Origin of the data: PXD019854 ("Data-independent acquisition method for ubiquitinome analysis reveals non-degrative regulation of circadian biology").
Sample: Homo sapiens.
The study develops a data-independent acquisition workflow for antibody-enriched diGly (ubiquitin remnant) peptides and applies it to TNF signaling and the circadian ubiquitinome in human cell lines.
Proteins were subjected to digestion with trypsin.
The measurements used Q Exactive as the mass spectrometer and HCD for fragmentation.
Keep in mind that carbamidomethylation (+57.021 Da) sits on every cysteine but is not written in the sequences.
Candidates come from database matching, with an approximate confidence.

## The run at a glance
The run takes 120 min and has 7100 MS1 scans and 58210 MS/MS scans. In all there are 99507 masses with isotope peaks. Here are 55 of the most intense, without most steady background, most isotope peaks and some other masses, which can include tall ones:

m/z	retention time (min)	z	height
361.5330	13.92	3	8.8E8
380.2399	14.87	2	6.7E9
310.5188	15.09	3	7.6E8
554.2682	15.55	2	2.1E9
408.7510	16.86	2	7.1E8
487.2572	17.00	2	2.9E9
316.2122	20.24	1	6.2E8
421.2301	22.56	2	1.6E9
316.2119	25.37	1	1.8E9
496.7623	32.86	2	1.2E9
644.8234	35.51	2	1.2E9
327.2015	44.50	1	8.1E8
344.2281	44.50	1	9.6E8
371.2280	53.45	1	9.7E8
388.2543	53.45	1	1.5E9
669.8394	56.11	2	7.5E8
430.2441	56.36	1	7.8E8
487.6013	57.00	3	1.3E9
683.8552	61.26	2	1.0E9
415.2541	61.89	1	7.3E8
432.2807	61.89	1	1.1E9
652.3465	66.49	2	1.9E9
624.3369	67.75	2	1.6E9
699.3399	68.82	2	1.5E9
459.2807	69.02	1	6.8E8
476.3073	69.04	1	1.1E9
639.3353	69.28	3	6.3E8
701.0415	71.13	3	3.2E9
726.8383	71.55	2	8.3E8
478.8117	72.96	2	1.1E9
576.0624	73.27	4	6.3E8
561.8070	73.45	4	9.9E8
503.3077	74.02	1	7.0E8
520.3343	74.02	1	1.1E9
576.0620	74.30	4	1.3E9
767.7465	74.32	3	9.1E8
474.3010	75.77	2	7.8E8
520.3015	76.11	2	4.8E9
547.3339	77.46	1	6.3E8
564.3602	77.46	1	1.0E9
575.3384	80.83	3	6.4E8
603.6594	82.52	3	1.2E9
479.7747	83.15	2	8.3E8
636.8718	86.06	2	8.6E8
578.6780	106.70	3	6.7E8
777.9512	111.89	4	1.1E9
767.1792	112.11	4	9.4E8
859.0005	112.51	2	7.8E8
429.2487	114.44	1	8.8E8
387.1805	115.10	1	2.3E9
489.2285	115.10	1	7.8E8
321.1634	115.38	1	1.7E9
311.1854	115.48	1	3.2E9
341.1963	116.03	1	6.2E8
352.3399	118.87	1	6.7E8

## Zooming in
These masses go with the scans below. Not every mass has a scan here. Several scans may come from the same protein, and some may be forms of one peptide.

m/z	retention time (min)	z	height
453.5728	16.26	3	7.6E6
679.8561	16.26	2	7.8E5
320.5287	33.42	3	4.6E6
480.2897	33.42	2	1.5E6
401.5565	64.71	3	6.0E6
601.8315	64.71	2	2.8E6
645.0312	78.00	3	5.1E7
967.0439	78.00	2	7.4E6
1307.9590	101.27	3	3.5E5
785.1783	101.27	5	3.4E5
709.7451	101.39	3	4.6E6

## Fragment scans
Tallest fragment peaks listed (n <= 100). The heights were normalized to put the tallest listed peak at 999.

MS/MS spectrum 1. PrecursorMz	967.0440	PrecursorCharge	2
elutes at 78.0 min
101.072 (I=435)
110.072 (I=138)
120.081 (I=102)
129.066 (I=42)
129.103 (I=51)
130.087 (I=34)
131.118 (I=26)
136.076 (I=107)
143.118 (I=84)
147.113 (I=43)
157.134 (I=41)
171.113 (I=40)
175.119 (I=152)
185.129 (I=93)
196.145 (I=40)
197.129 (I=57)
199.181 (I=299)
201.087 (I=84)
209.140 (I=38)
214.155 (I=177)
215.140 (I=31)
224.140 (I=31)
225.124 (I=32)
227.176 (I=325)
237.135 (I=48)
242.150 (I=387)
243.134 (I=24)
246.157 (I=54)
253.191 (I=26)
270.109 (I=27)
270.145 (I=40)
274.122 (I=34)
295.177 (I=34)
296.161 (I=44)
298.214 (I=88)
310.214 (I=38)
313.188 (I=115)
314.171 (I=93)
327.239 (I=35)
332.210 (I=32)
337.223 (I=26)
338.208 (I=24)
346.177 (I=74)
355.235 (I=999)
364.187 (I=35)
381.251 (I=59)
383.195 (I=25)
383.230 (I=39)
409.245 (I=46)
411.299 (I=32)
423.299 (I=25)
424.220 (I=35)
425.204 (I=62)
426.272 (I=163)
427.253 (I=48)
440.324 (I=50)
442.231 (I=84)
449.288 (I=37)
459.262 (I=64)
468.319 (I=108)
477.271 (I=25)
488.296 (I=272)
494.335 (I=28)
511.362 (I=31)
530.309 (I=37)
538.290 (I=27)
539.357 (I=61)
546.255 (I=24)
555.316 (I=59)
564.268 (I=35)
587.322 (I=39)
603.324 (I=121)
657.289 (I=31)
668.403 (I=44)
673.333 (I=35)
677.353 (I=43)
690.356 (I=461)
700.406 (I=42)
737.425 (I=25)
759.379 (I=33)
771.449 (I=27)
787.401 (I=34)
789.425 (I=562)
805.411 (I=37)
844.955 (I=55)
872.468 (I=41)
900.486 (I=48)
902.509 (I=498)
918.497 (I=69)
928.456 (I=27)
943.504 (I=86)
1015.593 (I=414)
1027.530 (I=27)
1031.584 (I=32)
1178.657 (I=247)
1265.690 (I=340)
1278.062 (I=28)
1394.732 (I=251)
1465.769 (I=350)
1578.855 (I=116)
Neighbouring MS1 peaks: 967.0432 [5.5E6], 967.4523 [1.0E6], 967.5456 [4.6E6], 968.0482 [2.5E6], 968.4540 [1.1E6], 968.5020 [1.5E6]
Assignment: ILQIAESYLIVSDK[GG]AR
Match confidence: confident
Runners-up: none close
Source protein: Tubulin-specific chaperone D (TBCD, Q9BTW9)
Interpreted peaks:
101.072: Imm-Q
136.076: Imm-Y
157.134: internal IA-CO
175.119: y1
185.129: internal IA
199.181: a2
201.087: internal AE
214.155: internal LQ-CO
227.176: b2
242.150: internal LQ
246.157: y2
296.161: internal IAE-H2O
313.188: internal QIA
314.171: internal IAE
327.239: a3
337.223: b3-H2O
338.208: b3-NH3
346.177: internal SYL-H2O
355.235: b3
364.187: internal SYL
426.272: internal LQIA
440.324: a4
442.231: internal QIAE
468.319: b4
477.271: internal SYLI
488.296: y3
511.362: a5
539.357: b5
603.324: y4
668.403: b6
673.333: y5-NH3
690.356: y5
737.425: b7-H2O
789.425: y6
844.955: y14-H2O++
900.486: b8-H2O
902.509: y7
918.497: b8
1015.593: y8
1031.584: b9
1178.657: y9
1265.690: y10
1394.732: y11
1465.769: y12
1578.855: y13

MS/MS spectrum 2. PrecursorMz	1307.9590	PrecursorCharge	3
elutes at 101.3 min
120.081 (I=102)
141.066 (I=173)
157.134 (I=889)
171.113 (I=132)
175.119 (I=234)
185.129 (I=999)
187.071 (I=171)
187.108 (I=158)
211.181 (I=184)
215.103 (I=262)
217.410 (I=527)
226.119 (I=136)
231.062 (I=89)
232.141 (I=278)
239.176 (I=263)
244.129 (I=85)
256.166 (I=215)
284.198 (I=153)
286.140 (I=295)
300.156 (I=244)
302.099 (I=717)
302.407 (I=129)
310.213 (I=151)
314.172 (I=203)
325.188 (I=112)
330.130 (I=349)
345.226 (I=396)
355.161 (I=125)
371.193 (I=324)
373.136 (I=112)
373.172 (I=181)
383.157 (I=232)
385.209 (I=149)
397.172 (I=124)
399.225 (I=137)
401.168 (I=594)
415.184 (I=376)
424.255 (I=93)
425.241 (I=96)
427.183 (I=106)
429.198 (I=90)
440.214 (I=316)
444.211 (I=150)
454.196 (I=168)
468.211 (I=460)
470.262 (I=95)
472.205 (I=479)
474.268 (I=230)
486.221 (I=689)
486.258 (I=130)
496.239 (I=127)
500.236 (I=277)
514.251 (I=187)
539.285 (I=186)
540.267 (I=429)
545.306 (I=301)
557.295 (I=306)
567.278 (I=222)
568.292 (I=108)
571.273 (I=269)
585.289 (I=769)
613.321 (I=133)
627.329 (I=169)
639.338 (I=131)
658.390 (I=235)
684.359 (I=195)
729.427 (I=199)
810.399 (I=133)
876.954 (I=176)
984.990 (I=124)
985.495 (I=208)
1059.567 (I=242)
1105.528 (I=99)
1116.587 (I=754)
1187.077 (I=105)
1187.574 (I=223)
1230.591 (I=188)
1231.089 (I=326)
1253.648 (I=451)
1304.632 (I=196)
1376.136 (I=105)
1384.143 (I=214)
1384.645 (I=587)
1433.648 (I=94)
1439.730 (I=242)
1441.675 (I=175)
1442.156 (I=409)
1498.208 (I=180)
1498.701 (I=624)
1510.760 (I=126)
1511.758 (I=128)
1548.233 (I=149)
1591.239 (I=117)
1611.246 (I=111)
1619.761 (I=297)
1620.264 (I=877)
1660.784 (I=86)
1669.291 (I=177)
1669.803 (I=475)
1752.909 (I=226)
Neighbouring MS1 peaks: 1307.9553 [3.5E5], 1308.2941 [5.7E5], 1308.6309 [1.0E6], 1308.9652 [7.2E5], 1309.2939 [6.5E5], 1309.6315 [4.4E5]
Assignment: ALADDVVGSVLDCFSFQETDK[GG]AWHGGCLALAELGR
Match confidence: confident
Runners-up: none close
Source protein: Tubulin-specific chaperone D (TBCD, Q9BTW9)
Interpreted peaks:
120.081: Imm-F
157.134: a2
171.113: internal LG
175.119: y1
185.129: b2
187.071: internal AD
187.108: internal SV
215.103: internal DV
226.119: internal VGS-H2O
231.062: internal DD
232.141: y2
244.129: internal VGS
256.166: b3
300.156: internal LAD
302.099: internal ADD
314.172: internal DVV
330.130: internal DDV
345.226: y3
371.193: b4
385.209: internal ALAE
401.168: internal ADDV
415.184: internal LADD
429.198: internal DDVV
468.211: b5-H2O
474.268: y4
486.221: b5
545.306: y5
557.295: a6
567.278: b6-H2O
585.289: b6
627.329: y12++
658.390: y6
684.359: b7
729.427: y7
810.399: b9-H2O
876.954: y15++
984.990: y17++
985.495: y17++ isotope
1059.567: y10
1116.587: y11
1187.077: y20++
1187.574: y20++ isotope
1230.591: y21++
1231.089: y21++ isotope
1253.648: y12
1384.143: y23++
1384.645: y23++ isotope
1439.730: y13
1498.208: y25++
1498.701: y25++ isotope
1510.760: y14
1511.758: y14 isotope
1591.239: y27++
1611.246: y28-NH3++
1619.761: y28++
1620.264: y28++ isotope
1660.784: y29-NH3++
1669.291: y29++
1669.803: y29++ isotope
1752.909: y15

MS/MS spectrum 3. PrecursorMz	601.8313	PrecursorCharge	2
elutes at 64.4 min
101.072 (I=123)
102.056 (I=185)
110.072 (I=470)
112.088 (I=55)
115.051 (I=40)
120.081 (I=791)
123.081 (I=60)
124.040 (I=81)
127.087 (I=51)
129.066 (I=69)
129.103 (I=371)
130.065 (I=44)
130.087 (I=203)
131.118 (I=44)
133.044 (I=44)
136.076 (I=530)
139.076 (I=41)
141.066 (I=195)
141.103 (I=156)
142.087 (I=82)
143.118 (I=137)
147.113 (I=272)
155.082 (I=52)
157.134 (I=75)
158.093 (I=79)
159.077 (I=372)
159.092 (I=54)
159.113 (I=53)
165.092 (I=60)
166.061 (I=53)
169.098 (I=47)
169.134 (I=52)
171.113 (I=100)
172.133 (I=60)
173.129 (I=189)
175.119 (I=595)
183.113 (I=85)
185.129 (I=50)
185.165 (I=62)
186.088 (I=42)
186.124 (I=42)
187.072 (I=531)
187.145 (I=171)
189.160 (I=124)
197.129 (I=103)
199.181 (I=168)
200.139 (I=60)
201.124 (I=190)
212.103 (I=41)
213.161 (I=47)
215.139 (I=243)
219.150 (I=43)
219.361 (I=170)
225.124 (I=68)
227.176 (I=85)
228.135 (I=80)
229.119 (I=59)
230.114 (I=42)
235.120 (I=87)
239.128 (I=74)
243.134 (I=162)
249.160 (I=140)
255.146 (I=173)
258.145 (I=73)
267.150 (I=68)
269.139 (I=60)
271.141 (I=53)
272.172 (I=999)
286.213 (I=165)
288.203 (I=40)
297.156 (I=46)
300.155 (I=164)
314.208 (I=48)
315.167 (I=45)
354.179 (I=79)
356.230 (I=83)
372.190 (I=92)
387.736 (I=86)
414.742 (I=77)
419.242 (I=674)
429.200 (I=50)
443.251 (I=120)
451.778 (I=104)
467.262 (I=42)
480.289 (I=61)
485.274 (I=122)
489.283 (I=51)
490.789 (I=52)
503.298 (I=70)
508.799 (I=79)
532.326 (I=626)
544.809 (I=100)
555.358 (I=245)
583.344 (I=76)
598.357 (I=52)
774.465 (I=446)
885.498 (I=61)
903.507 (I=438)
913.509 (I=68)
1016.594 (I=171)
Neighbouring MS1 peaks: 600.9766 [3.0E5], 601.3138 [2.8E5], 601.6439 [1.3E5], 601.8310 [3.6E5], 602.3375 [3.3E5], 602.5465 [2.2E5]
Assignment: GELEK[GG]LFPR
Match confidence: confident
Runners-up: none close
Source protein: Tubulin-specific chaperone D (TBCD, Q9BTW9)
Interpreted peaks:
102.056: Imm-E
112.088: Imm-R-NH3
120.081: Imm-F
158.093: y1-NH3
159.077: a2
175.119: y1
187.072: b2
215.139: internal EL-CO
225.124: internal EL-H2O
243.134: internal EL
255.146: y2-NH3
272.172: y2
300.155: b3
354.179: internal EK[GG]-H2O
356.230: internal K[GG]L
372.190: internal EK[GG]
387.736: y5++
419.242: y3
429.200: b4
443.251: y6-H2O++
467.262: internal LEK[GG]-H2O
485.274: internal LEK[GG]
503.298: internal K[GG]LF
508.799: y7++
532.326: y4
598.357: internal LEK[GG]L
774.465: y5
885.498: y6-H2O
903.507: y6
1016.594: y7

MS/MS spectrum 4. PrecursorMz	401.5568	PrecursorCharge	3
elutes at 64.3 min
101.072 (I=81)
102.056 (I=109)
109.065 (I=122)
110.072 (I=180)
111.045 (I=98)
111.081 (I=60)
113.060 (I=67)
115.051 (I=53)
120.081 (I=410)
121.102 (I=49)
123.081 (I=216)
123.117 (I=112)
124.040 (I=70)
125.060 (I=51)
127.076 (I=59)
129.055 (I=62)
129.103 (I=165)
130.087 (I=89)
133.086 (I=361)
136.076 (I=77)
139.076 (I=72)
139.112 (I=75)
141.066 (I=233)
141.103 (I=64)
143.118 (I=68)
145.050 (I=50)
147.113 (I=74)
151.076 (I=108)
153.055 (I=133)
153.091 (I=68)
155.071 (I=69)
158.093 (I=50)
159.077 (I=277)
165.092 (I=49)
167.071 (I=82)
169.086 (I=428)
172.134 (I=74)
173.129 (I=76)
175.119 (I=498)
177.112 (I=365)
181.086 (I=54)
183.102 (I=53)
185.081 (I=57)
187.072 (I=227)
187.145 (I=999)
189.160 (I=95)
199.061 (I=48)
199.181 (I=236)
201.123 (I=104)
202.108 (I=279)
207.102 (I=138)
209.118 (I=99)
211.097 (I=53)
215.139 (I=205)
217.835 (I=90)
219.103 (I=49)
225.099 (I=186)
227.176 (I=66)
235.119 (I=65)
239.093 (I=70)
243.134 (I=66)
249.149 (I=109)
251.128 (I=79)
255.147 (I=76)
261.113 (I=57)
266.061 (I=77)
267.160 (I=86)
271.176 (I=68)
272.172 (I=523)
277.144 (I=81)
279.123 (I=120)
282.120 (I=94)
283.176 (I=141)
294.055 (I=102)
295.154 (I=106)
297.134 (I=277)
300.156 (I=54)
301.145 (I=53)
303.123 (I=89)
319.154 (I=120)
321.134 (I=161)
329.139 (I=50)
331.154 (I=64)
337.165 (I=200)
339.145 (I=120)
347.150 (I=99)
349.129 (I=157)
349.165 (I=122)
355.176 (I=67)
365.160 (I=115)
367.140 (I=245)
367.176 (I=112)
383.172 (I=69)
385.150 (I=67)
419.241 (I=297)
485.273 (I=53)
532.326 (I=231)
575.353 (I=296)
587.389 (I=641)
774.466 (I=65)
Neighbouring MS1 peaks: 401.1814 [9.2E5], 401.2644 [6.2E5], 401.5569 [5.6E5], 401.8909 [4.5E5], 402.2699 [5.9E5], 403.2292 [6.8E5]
Same neutral mass as scan 3, at another charge and at about the same time. The peaks in common include that scan's b2, b3, y1, y2, y3, y4 and y5.
Assignment: GELEK[GG]LFPR
Match confidence: confident
Runners-up: none close
Source protein: Tubulin-specific chaperone D (TBCD, Q9BTW9)
Interpreted peaks:
102.056: Imm-E
120.081: Imm-F
158.093: y1-NH3
159.077: a2
175.119: y1
187.072: b2
255.147: y2-NH3
272.172: y2
300.156: b3
419.241: y3
532.326: y4
774.466: y5

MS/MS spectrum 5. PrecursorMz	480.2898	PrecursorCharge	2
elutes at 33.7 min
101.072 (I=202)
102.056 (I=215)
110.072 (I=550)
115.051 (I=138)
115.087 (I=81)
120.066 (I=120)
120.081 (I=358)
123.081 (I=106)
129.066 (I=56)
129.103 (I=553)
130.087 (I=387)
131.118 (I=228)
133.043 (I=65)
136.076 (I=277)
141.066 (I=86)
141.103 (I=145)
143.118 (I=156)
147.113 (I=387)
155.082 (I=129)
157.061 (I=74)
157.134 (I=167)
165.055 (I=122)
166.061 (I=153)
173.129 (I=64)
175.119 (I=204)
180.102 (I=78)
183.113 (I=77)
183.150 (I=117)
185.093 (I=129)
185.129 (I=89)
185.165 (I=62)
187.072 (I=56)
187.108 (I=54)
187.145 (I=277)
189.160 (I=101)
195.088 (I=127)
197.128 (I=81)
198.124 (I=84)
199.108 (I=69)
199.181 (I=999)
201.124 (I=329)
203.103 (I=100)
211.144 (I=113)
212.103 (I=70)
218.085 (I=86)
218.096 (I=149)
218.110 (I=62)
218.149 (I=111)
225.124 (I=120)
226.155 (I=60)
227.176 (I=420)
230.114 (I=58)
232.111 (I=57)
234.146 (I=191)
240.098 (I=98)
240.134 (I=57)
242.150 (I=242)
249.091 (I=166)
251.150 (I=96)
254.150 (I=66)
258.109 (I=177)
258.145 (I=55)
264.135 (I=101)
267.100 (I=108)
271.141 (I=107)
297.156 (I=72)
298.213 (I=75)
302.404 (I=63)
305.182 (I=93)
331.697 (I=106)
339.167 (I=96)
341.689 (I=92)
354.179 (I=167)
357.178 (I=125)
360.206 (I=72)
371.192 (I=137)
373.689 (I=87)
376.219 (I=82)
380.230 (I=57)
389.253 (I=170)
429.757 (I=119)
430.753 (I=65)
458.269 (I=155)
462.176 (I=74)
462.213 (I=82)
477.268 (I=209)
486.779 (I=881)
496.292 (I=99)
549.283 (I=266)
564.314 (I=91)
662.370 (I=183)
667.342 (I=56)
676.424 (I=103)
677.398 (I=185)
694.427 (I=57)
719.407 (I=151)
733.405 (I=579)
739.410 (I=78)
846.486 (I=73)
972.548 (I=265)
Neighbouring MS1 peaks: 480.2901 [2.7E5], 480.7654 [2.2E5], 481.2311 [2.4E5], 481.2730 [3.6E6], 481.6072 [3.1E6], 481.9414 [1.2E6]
Assignment: LLALCK[GG]K
Match confidence: confident
Runners-up: none close
Source protein: Tubulin-specific chaperone D (TBCD, Q9BTW9)
Interpreted peaks:
129.103: y1-H2O
130.087: y1-NH3
133.043: Imm-C(cam)
147.113: y1
199.181: a2
227.176: b2
298.213: b3
389.253: y2
549.283: y3
662.370: y4
733.405: y5
846.486: y6

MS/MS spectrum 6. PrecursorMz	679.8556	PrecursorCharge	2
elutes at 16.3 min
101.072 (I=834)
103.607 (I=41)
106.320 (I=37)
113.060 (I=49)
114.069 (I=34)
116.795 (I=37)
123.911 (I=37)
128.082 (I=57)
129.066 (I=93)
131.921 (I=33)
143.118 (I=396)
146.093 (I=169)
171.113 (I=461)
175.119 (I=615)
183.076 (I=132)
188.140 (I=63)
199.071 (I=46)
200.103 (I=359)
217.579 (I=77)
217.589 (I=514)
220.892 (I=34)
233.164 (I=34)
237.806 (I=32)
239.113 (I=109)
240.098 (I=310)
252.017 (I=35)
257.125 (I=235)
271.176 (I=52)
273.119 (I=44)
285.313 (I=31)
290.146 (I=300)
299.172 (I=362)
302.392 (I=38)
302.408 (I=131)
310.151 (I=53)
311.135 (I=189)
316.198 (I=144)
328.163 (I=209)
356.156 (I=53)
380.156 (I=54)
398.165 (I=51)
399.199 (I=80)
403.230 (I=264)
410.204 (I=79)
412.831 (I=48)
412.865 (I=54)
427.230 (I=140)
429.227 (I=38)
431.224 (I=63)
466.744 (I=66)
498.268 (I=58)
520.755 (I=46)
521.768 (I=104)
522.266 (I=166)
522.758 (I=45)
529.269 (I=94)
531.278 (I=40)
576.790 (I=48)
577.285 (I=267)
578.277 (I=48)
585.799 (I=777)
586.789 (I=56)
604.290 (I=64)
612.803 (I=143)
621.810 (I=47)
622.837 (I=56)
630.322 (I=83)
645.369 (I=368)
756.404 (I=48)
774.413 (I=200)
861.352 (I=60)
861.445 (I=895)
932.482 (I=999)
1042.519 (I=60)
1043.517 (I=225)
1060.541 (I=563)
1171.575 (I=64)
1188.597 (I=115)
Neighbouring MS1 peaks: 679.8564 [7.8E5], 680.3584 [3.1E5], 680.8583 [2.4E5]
Assignment: VAQQASEK[GG]IDR
Match confidence: confident
Runners-up: none close
Source protein: Tubulin-specific chaperone D (TBCD, Q9BTW9)
Interpreted peaks:
101.072: Imm-Q
143.118: a2
171.113: b2
175.119: y1
200.103: internal AQ
257.125: internal QQ
271.176: a3
273.119: y2-NH3
290.146: y2
299.172: b3
328.163: internal AQQ
399.199: internal AQQA
403.230: y3
410.204: b4-NH3
427.230: b4
431.224: y6++
466.744: y7++
498.268: b5
521.768: y8-H2O++
522.266: y8-NH3++
585.799: y9-H2O++
621.810: y10-NH3++
630.322: y10++
645.369: y4
756.404: y5-H2O
774.413: y5
861.445: y6
932.482: y7
1043.517: y8-NH3
1060.541: y8
1171.575: y9-NH3
1188.597: y9

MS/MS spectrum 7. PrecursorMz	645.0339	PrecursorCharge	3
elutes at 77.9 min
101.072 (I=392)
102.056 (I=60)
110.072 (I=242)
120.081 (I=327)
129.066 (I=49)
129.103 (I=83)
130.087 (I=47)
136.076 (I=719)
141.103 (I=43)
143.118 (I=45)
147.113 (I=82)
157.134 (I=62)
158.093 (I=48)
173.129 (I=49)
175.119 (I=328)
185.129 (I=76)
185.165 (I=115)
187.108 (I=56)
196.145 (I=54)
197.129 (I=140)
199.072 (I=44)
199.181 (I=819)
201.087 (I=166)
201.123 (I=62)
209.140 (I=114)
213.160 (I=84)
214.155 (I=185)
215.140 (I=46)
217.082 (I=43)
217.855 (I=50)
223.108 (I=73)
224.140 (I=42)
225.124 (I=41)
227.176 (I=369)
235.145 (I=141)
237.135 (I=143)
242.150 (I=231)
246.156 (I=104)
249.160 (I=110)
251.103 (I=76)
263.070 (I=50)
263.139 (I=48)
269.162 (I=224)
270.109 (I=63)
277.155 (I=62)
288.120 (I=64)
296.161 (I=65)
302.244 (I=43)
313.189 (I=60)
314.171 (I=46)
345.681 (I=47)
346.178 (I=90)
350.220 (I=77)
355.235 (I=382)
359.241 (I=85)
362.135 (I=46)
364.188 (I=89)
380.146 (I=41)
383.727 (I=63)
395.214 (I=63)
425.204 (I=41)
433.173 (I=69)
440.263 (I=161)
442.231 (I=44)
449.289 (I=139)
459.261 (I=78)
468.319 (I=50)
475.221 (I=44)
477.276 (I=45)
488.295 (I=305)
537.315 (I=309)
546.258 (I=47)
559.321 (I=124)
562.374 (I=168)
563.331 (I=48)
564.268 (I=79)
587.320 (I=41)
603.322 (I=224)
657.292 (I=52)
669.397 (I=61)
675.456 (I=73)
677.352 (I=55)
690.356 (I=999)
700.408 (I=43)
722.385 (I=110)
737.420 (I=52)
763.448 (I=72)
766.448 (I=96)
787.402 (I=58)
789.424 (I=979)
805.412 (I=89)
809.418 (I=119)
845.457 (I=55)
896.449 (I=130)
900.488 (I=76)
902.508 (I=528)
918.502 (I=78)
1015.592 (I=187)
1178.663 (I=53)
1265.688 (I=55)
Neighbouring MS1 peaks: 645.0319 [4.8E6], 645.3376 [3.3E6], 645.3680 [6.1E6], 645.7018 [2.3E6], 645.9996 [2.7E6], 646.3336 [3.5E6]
The same neutral mass as scan 1, at another charge and at about the same time. The peaks in common include scan 1's y3, y4, y5, y6, y7, y8, y9 and y10.
Assignment: ILQIAESYLIVSDK[GG]AR
Match confidence: confident
Runners-up: none close
Source protein: Tubulin-specific chaperone D (TBCD, Q9BTW9)
Interpreted peaks:
101.072: Imm-Q
102.056: Imm-E
136.076: Imm-Y
157.134: internal IA-CO
158.093: y1-NH3
175.119: y1
185.129: internal IA
185.165: internal IV-CO
187.108: internal VS
199.072: internal ES-H2O
199.181: a2
201.087: internal AE
213.160: internal IV
214.155: internal LQ-CO
217.082: internal ES
223.108: internal SY-CO
227.176: b2
242.150: internal LQ
246.156: y2
249.160: internal YL-CO
251.103: internal SY
270.109: internal AES-H2O
277.155: internal YL
288.120: internal AES
296.161: internal IAE-H2O
313.189: internal QIA
314.171: internal IAE
345.681: y5++
346.178: internal SYL-H2O
355.235: b3
362.135: internal ESY-H2O
364.188: internal SYL
380.146: internal ESY
395.214: y6++
442.231: internal QIAE
468.319: b4
477.276: internal SYLI
488.295: y3
603.322: y4
690.356: y5
737.420: b7-H2O
789.424: y6
900.488: b8-H2O
902.508: y7
918.502: b8
1015.592: y8
1178.663: y9
1265.688: y10
Looks chimeric with: HVLVILTDM[Oxidation]SSYAEALR (3+), giving b2 237.135, b3 350.220, y3 359.241, b4 449.289, y5 559.321, b5 562.374, b6 675.456, y6 722.385, y7 809.418, y8 896.449

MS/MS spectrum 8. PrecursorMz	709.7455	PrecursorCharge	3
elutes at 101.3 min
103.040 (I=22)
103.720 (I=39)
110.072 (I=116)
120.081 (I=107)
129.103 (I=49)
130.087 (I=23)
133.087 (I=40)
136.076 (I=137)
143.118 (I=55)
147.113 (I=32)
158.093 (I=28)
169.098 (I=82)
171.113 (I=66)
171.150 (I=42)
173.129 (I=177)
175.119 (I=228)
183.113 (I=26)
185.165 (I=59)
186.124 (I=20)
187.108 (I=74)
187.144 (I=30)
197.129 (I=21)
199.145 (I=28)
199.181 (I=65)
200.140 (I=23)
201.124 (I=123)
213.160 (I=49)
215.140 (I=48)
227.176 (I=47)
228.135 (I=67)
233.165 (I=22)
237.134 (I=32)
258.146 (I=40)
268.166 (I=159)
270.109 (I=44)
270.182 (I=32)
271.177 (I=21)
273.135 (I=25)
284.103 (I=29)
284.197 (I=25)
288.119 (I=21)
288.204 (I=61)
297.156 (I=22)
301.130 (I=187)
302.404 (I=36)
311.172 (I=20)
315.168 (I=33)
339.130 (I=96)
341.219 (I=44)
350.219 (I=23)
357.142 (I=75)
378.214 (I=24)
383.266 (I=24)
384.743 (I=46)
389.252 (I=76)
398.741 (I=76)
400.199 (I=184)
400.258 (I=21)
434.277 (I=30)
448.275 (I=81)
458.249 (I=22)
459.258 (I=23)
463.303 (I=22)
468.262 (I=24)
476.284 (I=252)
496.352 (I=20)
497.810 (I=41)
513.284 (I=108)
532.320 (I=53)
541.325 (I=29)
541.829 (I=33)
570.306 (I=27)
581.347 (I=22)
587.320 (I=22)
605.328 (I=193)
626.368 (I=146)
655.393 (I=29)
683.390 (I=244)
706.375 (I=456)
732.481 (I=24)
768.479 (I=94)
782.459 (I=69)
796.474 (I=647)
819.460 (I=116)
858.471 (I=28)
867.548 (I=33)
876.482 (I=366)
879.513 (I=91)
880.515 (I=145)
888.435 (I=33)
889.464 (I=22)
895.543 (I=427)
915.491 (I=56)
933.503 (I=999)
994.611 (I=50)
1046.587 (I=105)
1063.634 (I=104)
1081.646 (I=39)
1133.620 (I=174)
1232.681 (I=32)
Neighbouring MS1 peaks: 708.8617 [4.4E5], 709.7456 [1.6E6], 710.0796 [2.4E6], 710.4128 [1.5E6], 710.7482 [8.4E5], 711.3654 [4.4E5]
Assignment: YHVLLGLVVSLGGLTESTIR
Match confidence: confident
Runners-up: none close
Source protein: Tubulin-specific chaperone D (TBCD, Q9BTW9)
Interpreted peaks:
110.072: Imm-H
136.076: Imm-Y
143.118: internal LG-CO
158.093: y1-NH3
169.098: internal VS-H2O
171.113: internal LG
171.150: internal VV-CO
173.129: internal SL-CO
175.119: y1
183.113: internal SL-H2O
185.165: internal VL-CO
186.124: y3-H2O++
187.108: internal VS
187.144: internal LT-CO
197.129: internal LT-H2O
199.145: internal VV
199.181: internal LL-CO
201.124: internal SL
213.160: internal VL
215.140: internal LT
227.176: internal LL
228.135: internal LGG
237.134: internal HV
258.146: internal SLG
270.182: internal GLV
271.177: y2-NH3
273.135: a2
284.197: internal LLG
288.204: y2
301.130: b2
315.168: internal SLGG
341.219: internal LGGL
350.219: internal HVL
383.266: internal VLLG
389.252: y3
398.741: b7++
400.199: b3
448.275: b8++
458.249: y9-H2O++
459.258: y4-NH3
463.303: internal HVLL
476.284: y4
497.810: b9++
513.284: b4
532.320: b10-H2O++
541.325: b10++
541.829: b10++ isotope
587.320: y5-H2O
605.328: y5
626.368: b5
655.393: a6
683.390: b6
706.375: y6
768.479: a7
796.474: b7
819.460: y7
858.471: y8-H2O
867.548: a8
876.482: y8
895.543: b8
915.491: y9-H2O
933.503: y9
994.611: b9
1046.587: y10
1063.634: b10-H2O
1081.646: b10
1133.620: y11
1232.681: y12

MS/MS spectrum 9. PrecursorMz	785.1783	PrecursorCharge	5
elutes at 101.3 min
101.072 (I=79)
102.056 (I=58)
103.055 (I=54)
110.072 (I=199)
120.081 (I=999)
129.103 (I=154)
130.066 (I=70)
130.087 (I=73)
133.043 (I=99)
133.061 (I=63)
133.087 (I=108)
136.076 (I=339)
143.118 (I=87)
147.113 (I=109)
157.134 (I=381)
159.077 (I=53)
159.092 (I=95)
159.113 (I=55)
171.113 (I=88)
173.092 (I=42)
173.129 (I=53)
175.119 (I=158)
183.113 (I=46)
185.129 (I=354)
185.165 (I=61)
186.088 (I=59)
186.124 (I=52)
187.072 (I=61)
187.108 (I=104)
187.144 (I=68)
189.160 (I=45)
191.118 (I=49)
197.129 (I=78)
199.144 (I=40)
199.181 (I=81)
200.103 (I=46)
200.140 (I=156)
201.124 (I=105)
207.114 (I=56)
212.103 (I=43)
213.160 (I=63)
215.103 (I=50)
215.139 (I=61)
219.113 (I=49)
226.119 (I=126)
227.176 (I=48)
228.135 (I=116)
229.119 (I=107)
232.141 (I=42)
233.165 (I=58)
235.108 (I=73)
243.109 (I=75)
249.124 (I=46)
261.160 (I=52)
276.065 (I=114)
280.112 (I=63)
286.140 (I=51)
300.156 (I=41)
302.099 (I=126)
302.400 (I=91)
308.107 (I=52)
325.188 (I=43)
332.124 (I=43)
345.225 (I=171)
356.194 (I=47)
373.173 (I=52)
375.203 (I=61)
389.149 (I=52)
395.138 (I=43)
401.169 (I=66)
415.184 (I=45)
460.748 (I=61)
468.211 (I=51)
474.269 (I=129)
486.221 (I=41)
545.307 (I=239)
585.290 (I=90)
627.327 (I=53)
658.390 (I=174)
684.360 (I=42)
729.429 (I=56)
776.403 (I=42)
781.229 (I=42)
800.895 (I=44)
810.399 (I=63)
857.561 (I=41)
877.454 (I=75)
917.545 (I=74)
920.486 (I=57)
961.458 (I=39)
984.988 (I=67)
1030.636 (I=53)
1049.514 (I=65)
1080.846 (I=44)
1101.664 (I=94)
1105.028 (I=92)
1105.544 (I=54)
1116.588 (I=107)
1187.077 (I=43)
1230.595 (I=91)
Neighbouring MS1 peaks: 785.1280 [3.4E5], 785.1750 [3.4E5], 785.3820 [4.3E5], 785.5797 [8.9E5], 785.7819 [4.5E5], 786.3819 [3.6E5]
The same neutral mass as scan 2, at another charge and at about the same time. Shared peaks include scan 2's y5, y6, y7, y11, y12++, y17++, y20++ and y21++.
Assignment: ALADDVVGSVLDCFSFQETDK[GG]AWHGGCLALAELGR
Match confidence: confident
Runners-up: none close
Source protein: Tubulin-specific chaperone D (TBCD, Q9BTW9)
Interpreted peaks:
101.072: Imm-Q
102.056: Imm-E
110.072: Imm-H
120.081: Imm-F
133.043: Imm-C(cam)
143.118: internal LG-CO
157.134: a2
159.077: internal AD-CO
159.092: Imm-W
159.113: internal SV-CO
171.113: internal LG
175.119: y1
185.129: b2
185.165: internal VL-CO
187.072: internal AD
187.108: internal SV
199.144: internal VV
201.124: internal LD-CO
207.114: internal FS-CO
213.160: internal VL
215.103: internal DV
229.119: internal LD
232.141: y2
235.108: internal FS
276.065: internal DC
280.112: internal CF-CO
300.156: internal LAD
302.099: internal ADD
308.107: internal CF
345.225: y3
389.149: internal LDC
395.138: internal CFS
401.169: internal ADDV
415.184: internal LADD
468.211: b5-H2O
474.269: y4
486.221: b5
545.307: y5
585.290: b6
627.327: y12++
658.390: y6
684.360: b7
729.429: y7
810.399: b9-H2O
984.988: y17++
1049.514: y18++
1105.028: y19-NH3++
1116.588: y11
1187.077: y20++
1230.595: y21++

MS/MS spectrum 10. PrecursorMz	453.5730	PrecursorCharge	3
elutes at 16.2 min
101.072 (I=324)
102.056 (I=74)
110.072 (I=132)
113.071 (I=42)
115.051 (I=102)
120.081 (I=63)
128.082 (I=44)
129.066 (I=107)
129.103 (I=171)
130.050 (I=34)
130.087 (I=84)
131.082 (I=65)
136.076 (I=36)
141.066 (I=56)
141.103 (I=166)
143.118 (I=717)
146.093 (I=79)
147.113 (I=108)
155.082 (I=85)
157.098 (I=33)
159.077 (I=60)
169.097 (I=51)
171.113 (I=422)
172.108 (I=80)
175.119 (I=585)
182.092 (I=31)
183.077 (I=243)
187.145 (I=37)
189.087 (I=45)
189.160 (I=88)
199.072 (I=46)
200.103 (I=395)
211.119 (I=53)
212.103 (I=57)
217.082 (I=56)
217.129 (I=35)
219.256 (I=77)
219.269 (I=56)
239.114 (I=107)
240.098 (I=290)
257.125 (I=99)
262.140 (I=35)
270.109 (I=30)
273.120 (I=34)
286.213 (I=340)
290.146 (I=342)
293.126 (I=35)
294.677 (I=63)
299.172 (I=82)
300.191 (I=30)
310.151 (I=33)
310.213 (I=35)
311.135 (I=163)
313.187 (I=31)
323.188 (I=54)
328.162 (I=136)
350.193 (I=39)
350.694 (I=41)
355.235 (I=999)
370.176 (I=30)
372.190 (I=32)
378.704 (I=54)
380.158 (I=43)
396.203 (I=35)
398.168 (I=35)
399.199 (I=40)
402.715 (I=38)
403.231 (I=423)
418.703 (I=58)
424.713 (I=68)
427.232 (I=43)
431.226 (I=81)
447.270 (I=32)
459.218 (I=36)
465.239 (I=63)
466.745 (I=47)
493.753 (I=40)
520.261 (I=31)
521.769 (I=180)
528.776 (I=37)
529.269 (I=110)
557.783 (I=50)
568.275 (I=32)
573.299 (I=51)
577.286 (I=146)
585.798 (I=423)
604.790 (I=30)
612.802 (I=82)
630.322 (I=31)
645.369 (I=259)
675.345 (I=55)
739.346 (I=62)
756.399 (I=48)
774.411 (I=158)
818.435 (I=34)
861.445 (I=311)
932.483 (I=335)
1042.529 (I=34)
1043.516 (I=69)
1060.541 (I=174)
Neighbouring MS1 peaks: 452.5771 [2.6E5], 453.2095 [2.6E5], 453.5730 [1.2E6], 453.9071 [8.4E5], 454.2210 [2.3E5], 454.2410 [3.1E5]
The same neutral mass as scan 6, at another charge and at about the same time. The peaks in common include scan 6's y4, y5, y6, y6++, y7, y7++, y8 and y10++.
Assignment: VAQQASEK[GG]IDR
Match confidence: confident
Runners-up: none close
Source protein: Tubulin-specific chaperone D (TBCD, Q9BTW9)
Interpreted peaks:
101.072: Imm-Q
102.056: Imm-E
131.082: internal AS-CO
141.066: internal AS-H2O
143.118: a2
159.077: internal AS
171.113: b2
172.108: internal AQ-CO
175.119: y1
189.087: internal SE-CO
199.072: internal SE-H2O
200.103: internal AQ
217.082: internal SE
257.125: internal QQ
273.120: y2-NH3
290.146: y2
299.172: b3
323.188: y4++
328.162: internal AQQ
372.190: internal EK[GG]
378.704: y5-H2O++
399.199: internal AQQA
403.231: y3
427.232: b4
431.226: y6++
459.218: internal SEK[GG]
466.745: y7++
521.769: y8-H2O++
568.275: b6-NH3
585.798: y9-H2O++
630.322: y10++
645.369: y4
756.399: y5-H2O
774.411: y5
861.445: y6
932.483: y7
1042.529: y8-H2O
1043.516: y8-NH3
1060.541: y8

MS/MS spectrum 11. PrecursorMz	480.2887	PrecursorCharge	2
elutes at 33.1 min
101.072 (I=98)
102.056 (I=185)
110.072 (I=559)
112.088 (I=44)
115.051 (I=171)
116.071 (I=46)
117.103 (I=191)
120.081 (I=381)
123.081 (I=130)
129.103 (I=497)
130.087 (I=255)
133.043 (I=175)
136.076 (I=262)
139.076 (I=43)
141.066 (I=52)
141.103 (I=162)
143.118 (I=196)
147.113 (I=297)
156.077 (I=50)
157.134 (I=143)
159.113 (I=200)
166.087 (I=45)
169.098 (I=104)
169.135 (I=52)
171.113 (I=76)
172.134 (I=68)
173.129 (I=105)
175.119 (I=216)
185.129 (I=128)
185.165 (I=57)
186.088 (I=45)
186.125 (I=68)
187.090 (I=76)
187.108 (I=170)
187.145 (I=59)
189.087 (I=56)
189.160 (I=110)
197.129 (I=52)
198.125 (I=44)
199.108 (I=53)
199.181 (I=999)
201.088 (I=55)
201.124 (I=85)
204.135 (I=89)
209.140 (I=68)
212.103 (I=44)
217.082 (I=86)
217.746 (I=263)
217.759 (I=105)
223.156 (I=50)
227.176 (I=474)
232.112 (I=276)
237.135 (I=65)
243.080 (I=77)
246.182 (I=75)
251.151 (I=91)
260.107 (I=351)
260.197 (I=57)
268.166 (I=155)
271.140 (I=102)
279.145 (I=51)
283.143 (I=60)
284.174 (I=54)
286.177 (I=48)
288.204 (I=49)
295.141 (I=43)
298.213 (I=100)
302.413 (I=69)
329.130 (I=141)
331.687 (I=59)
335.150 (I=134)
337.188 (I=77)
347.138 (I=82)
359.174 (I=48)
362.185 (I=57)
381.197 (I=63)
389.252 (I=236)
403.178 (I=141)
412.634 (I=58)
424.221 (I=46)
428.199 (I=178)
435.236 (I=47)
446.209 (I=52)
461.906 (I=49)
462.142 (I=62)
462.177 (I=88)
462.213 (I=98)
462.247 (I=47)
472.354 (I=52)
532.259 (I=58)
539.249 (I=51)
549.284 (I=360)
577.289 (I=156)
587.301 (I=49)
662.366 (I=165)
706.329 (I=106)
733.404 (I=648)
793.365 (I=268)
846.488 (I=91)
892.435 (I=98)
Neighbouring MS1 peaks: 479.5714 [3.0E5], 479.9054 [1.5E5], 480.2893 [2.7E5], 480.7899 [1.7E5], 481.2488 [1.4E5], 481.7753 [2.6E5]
Same precursor as scan 5. The peaks in common include scan 5's b2, b3, y1, y2, y3, y4, y5 and y6.
Assignment: LLALCK[GG]K
Match confidence: confident
Runners-up: none close
Source protein: Tubulin-specific chaperone D (TBCD, Q9BTW9)
Interpreted peaks:
129.103: y1-H2O
130.087: y1-NH3
133.043: Imm-C(cam)
147.113: y1
199.181: a2
227.176: b2
298.213: b3
331.687: y4++
389.252: y2
532.259: y3-NH3
549.284: y3
587.301: internal ALCK[GG]
662.366: y4
733.404: y5
846.488: y6

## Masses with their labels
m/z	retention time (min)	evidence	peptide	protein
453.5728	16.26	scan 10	VAQQASEK[GG]IDR	TBCD
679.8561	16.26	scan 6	VAQQASEK[GG]IDR	TBCD
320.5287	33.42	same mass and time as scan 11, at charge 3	LLALCK[GG]K	TBCD
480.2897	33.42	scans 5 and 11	LLALCK[GG]K	TBCD
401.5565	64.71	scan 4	GELEK[GG]LFPR	TBCD
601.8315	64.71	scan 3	GELEK[GG]LFPR	TBCD
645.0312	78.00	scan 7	ILQIAESYLIVSDK[GG]AR	TBCD
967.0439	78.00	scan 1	ILQIAESYLIVSDK[GG]AR	TBCD
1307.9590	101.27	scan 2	ALADDVVGSVLDCFSFQETDK[GG]AWHGGCLALAELGR	TBCD
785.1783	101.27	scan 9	ALADDVVGSVLDCFSFQETDK[GG]AWHGGCLALAELGR	TBCD
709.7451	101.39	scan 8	YHVLLGLVVSLGGLTESTIR	TBCD

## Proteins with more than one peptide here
- Scans 1, 2, 3, 4, 5, 6, 7, 8, 9, 10 and 11: 6 peptides of Tubulin-specific chaperone D (TBCD, Q9BTW9). These scans cover residues 189-204, 394-428, 906-916, 943-951, 980-999 and 1071-1077 of its 1192 residues.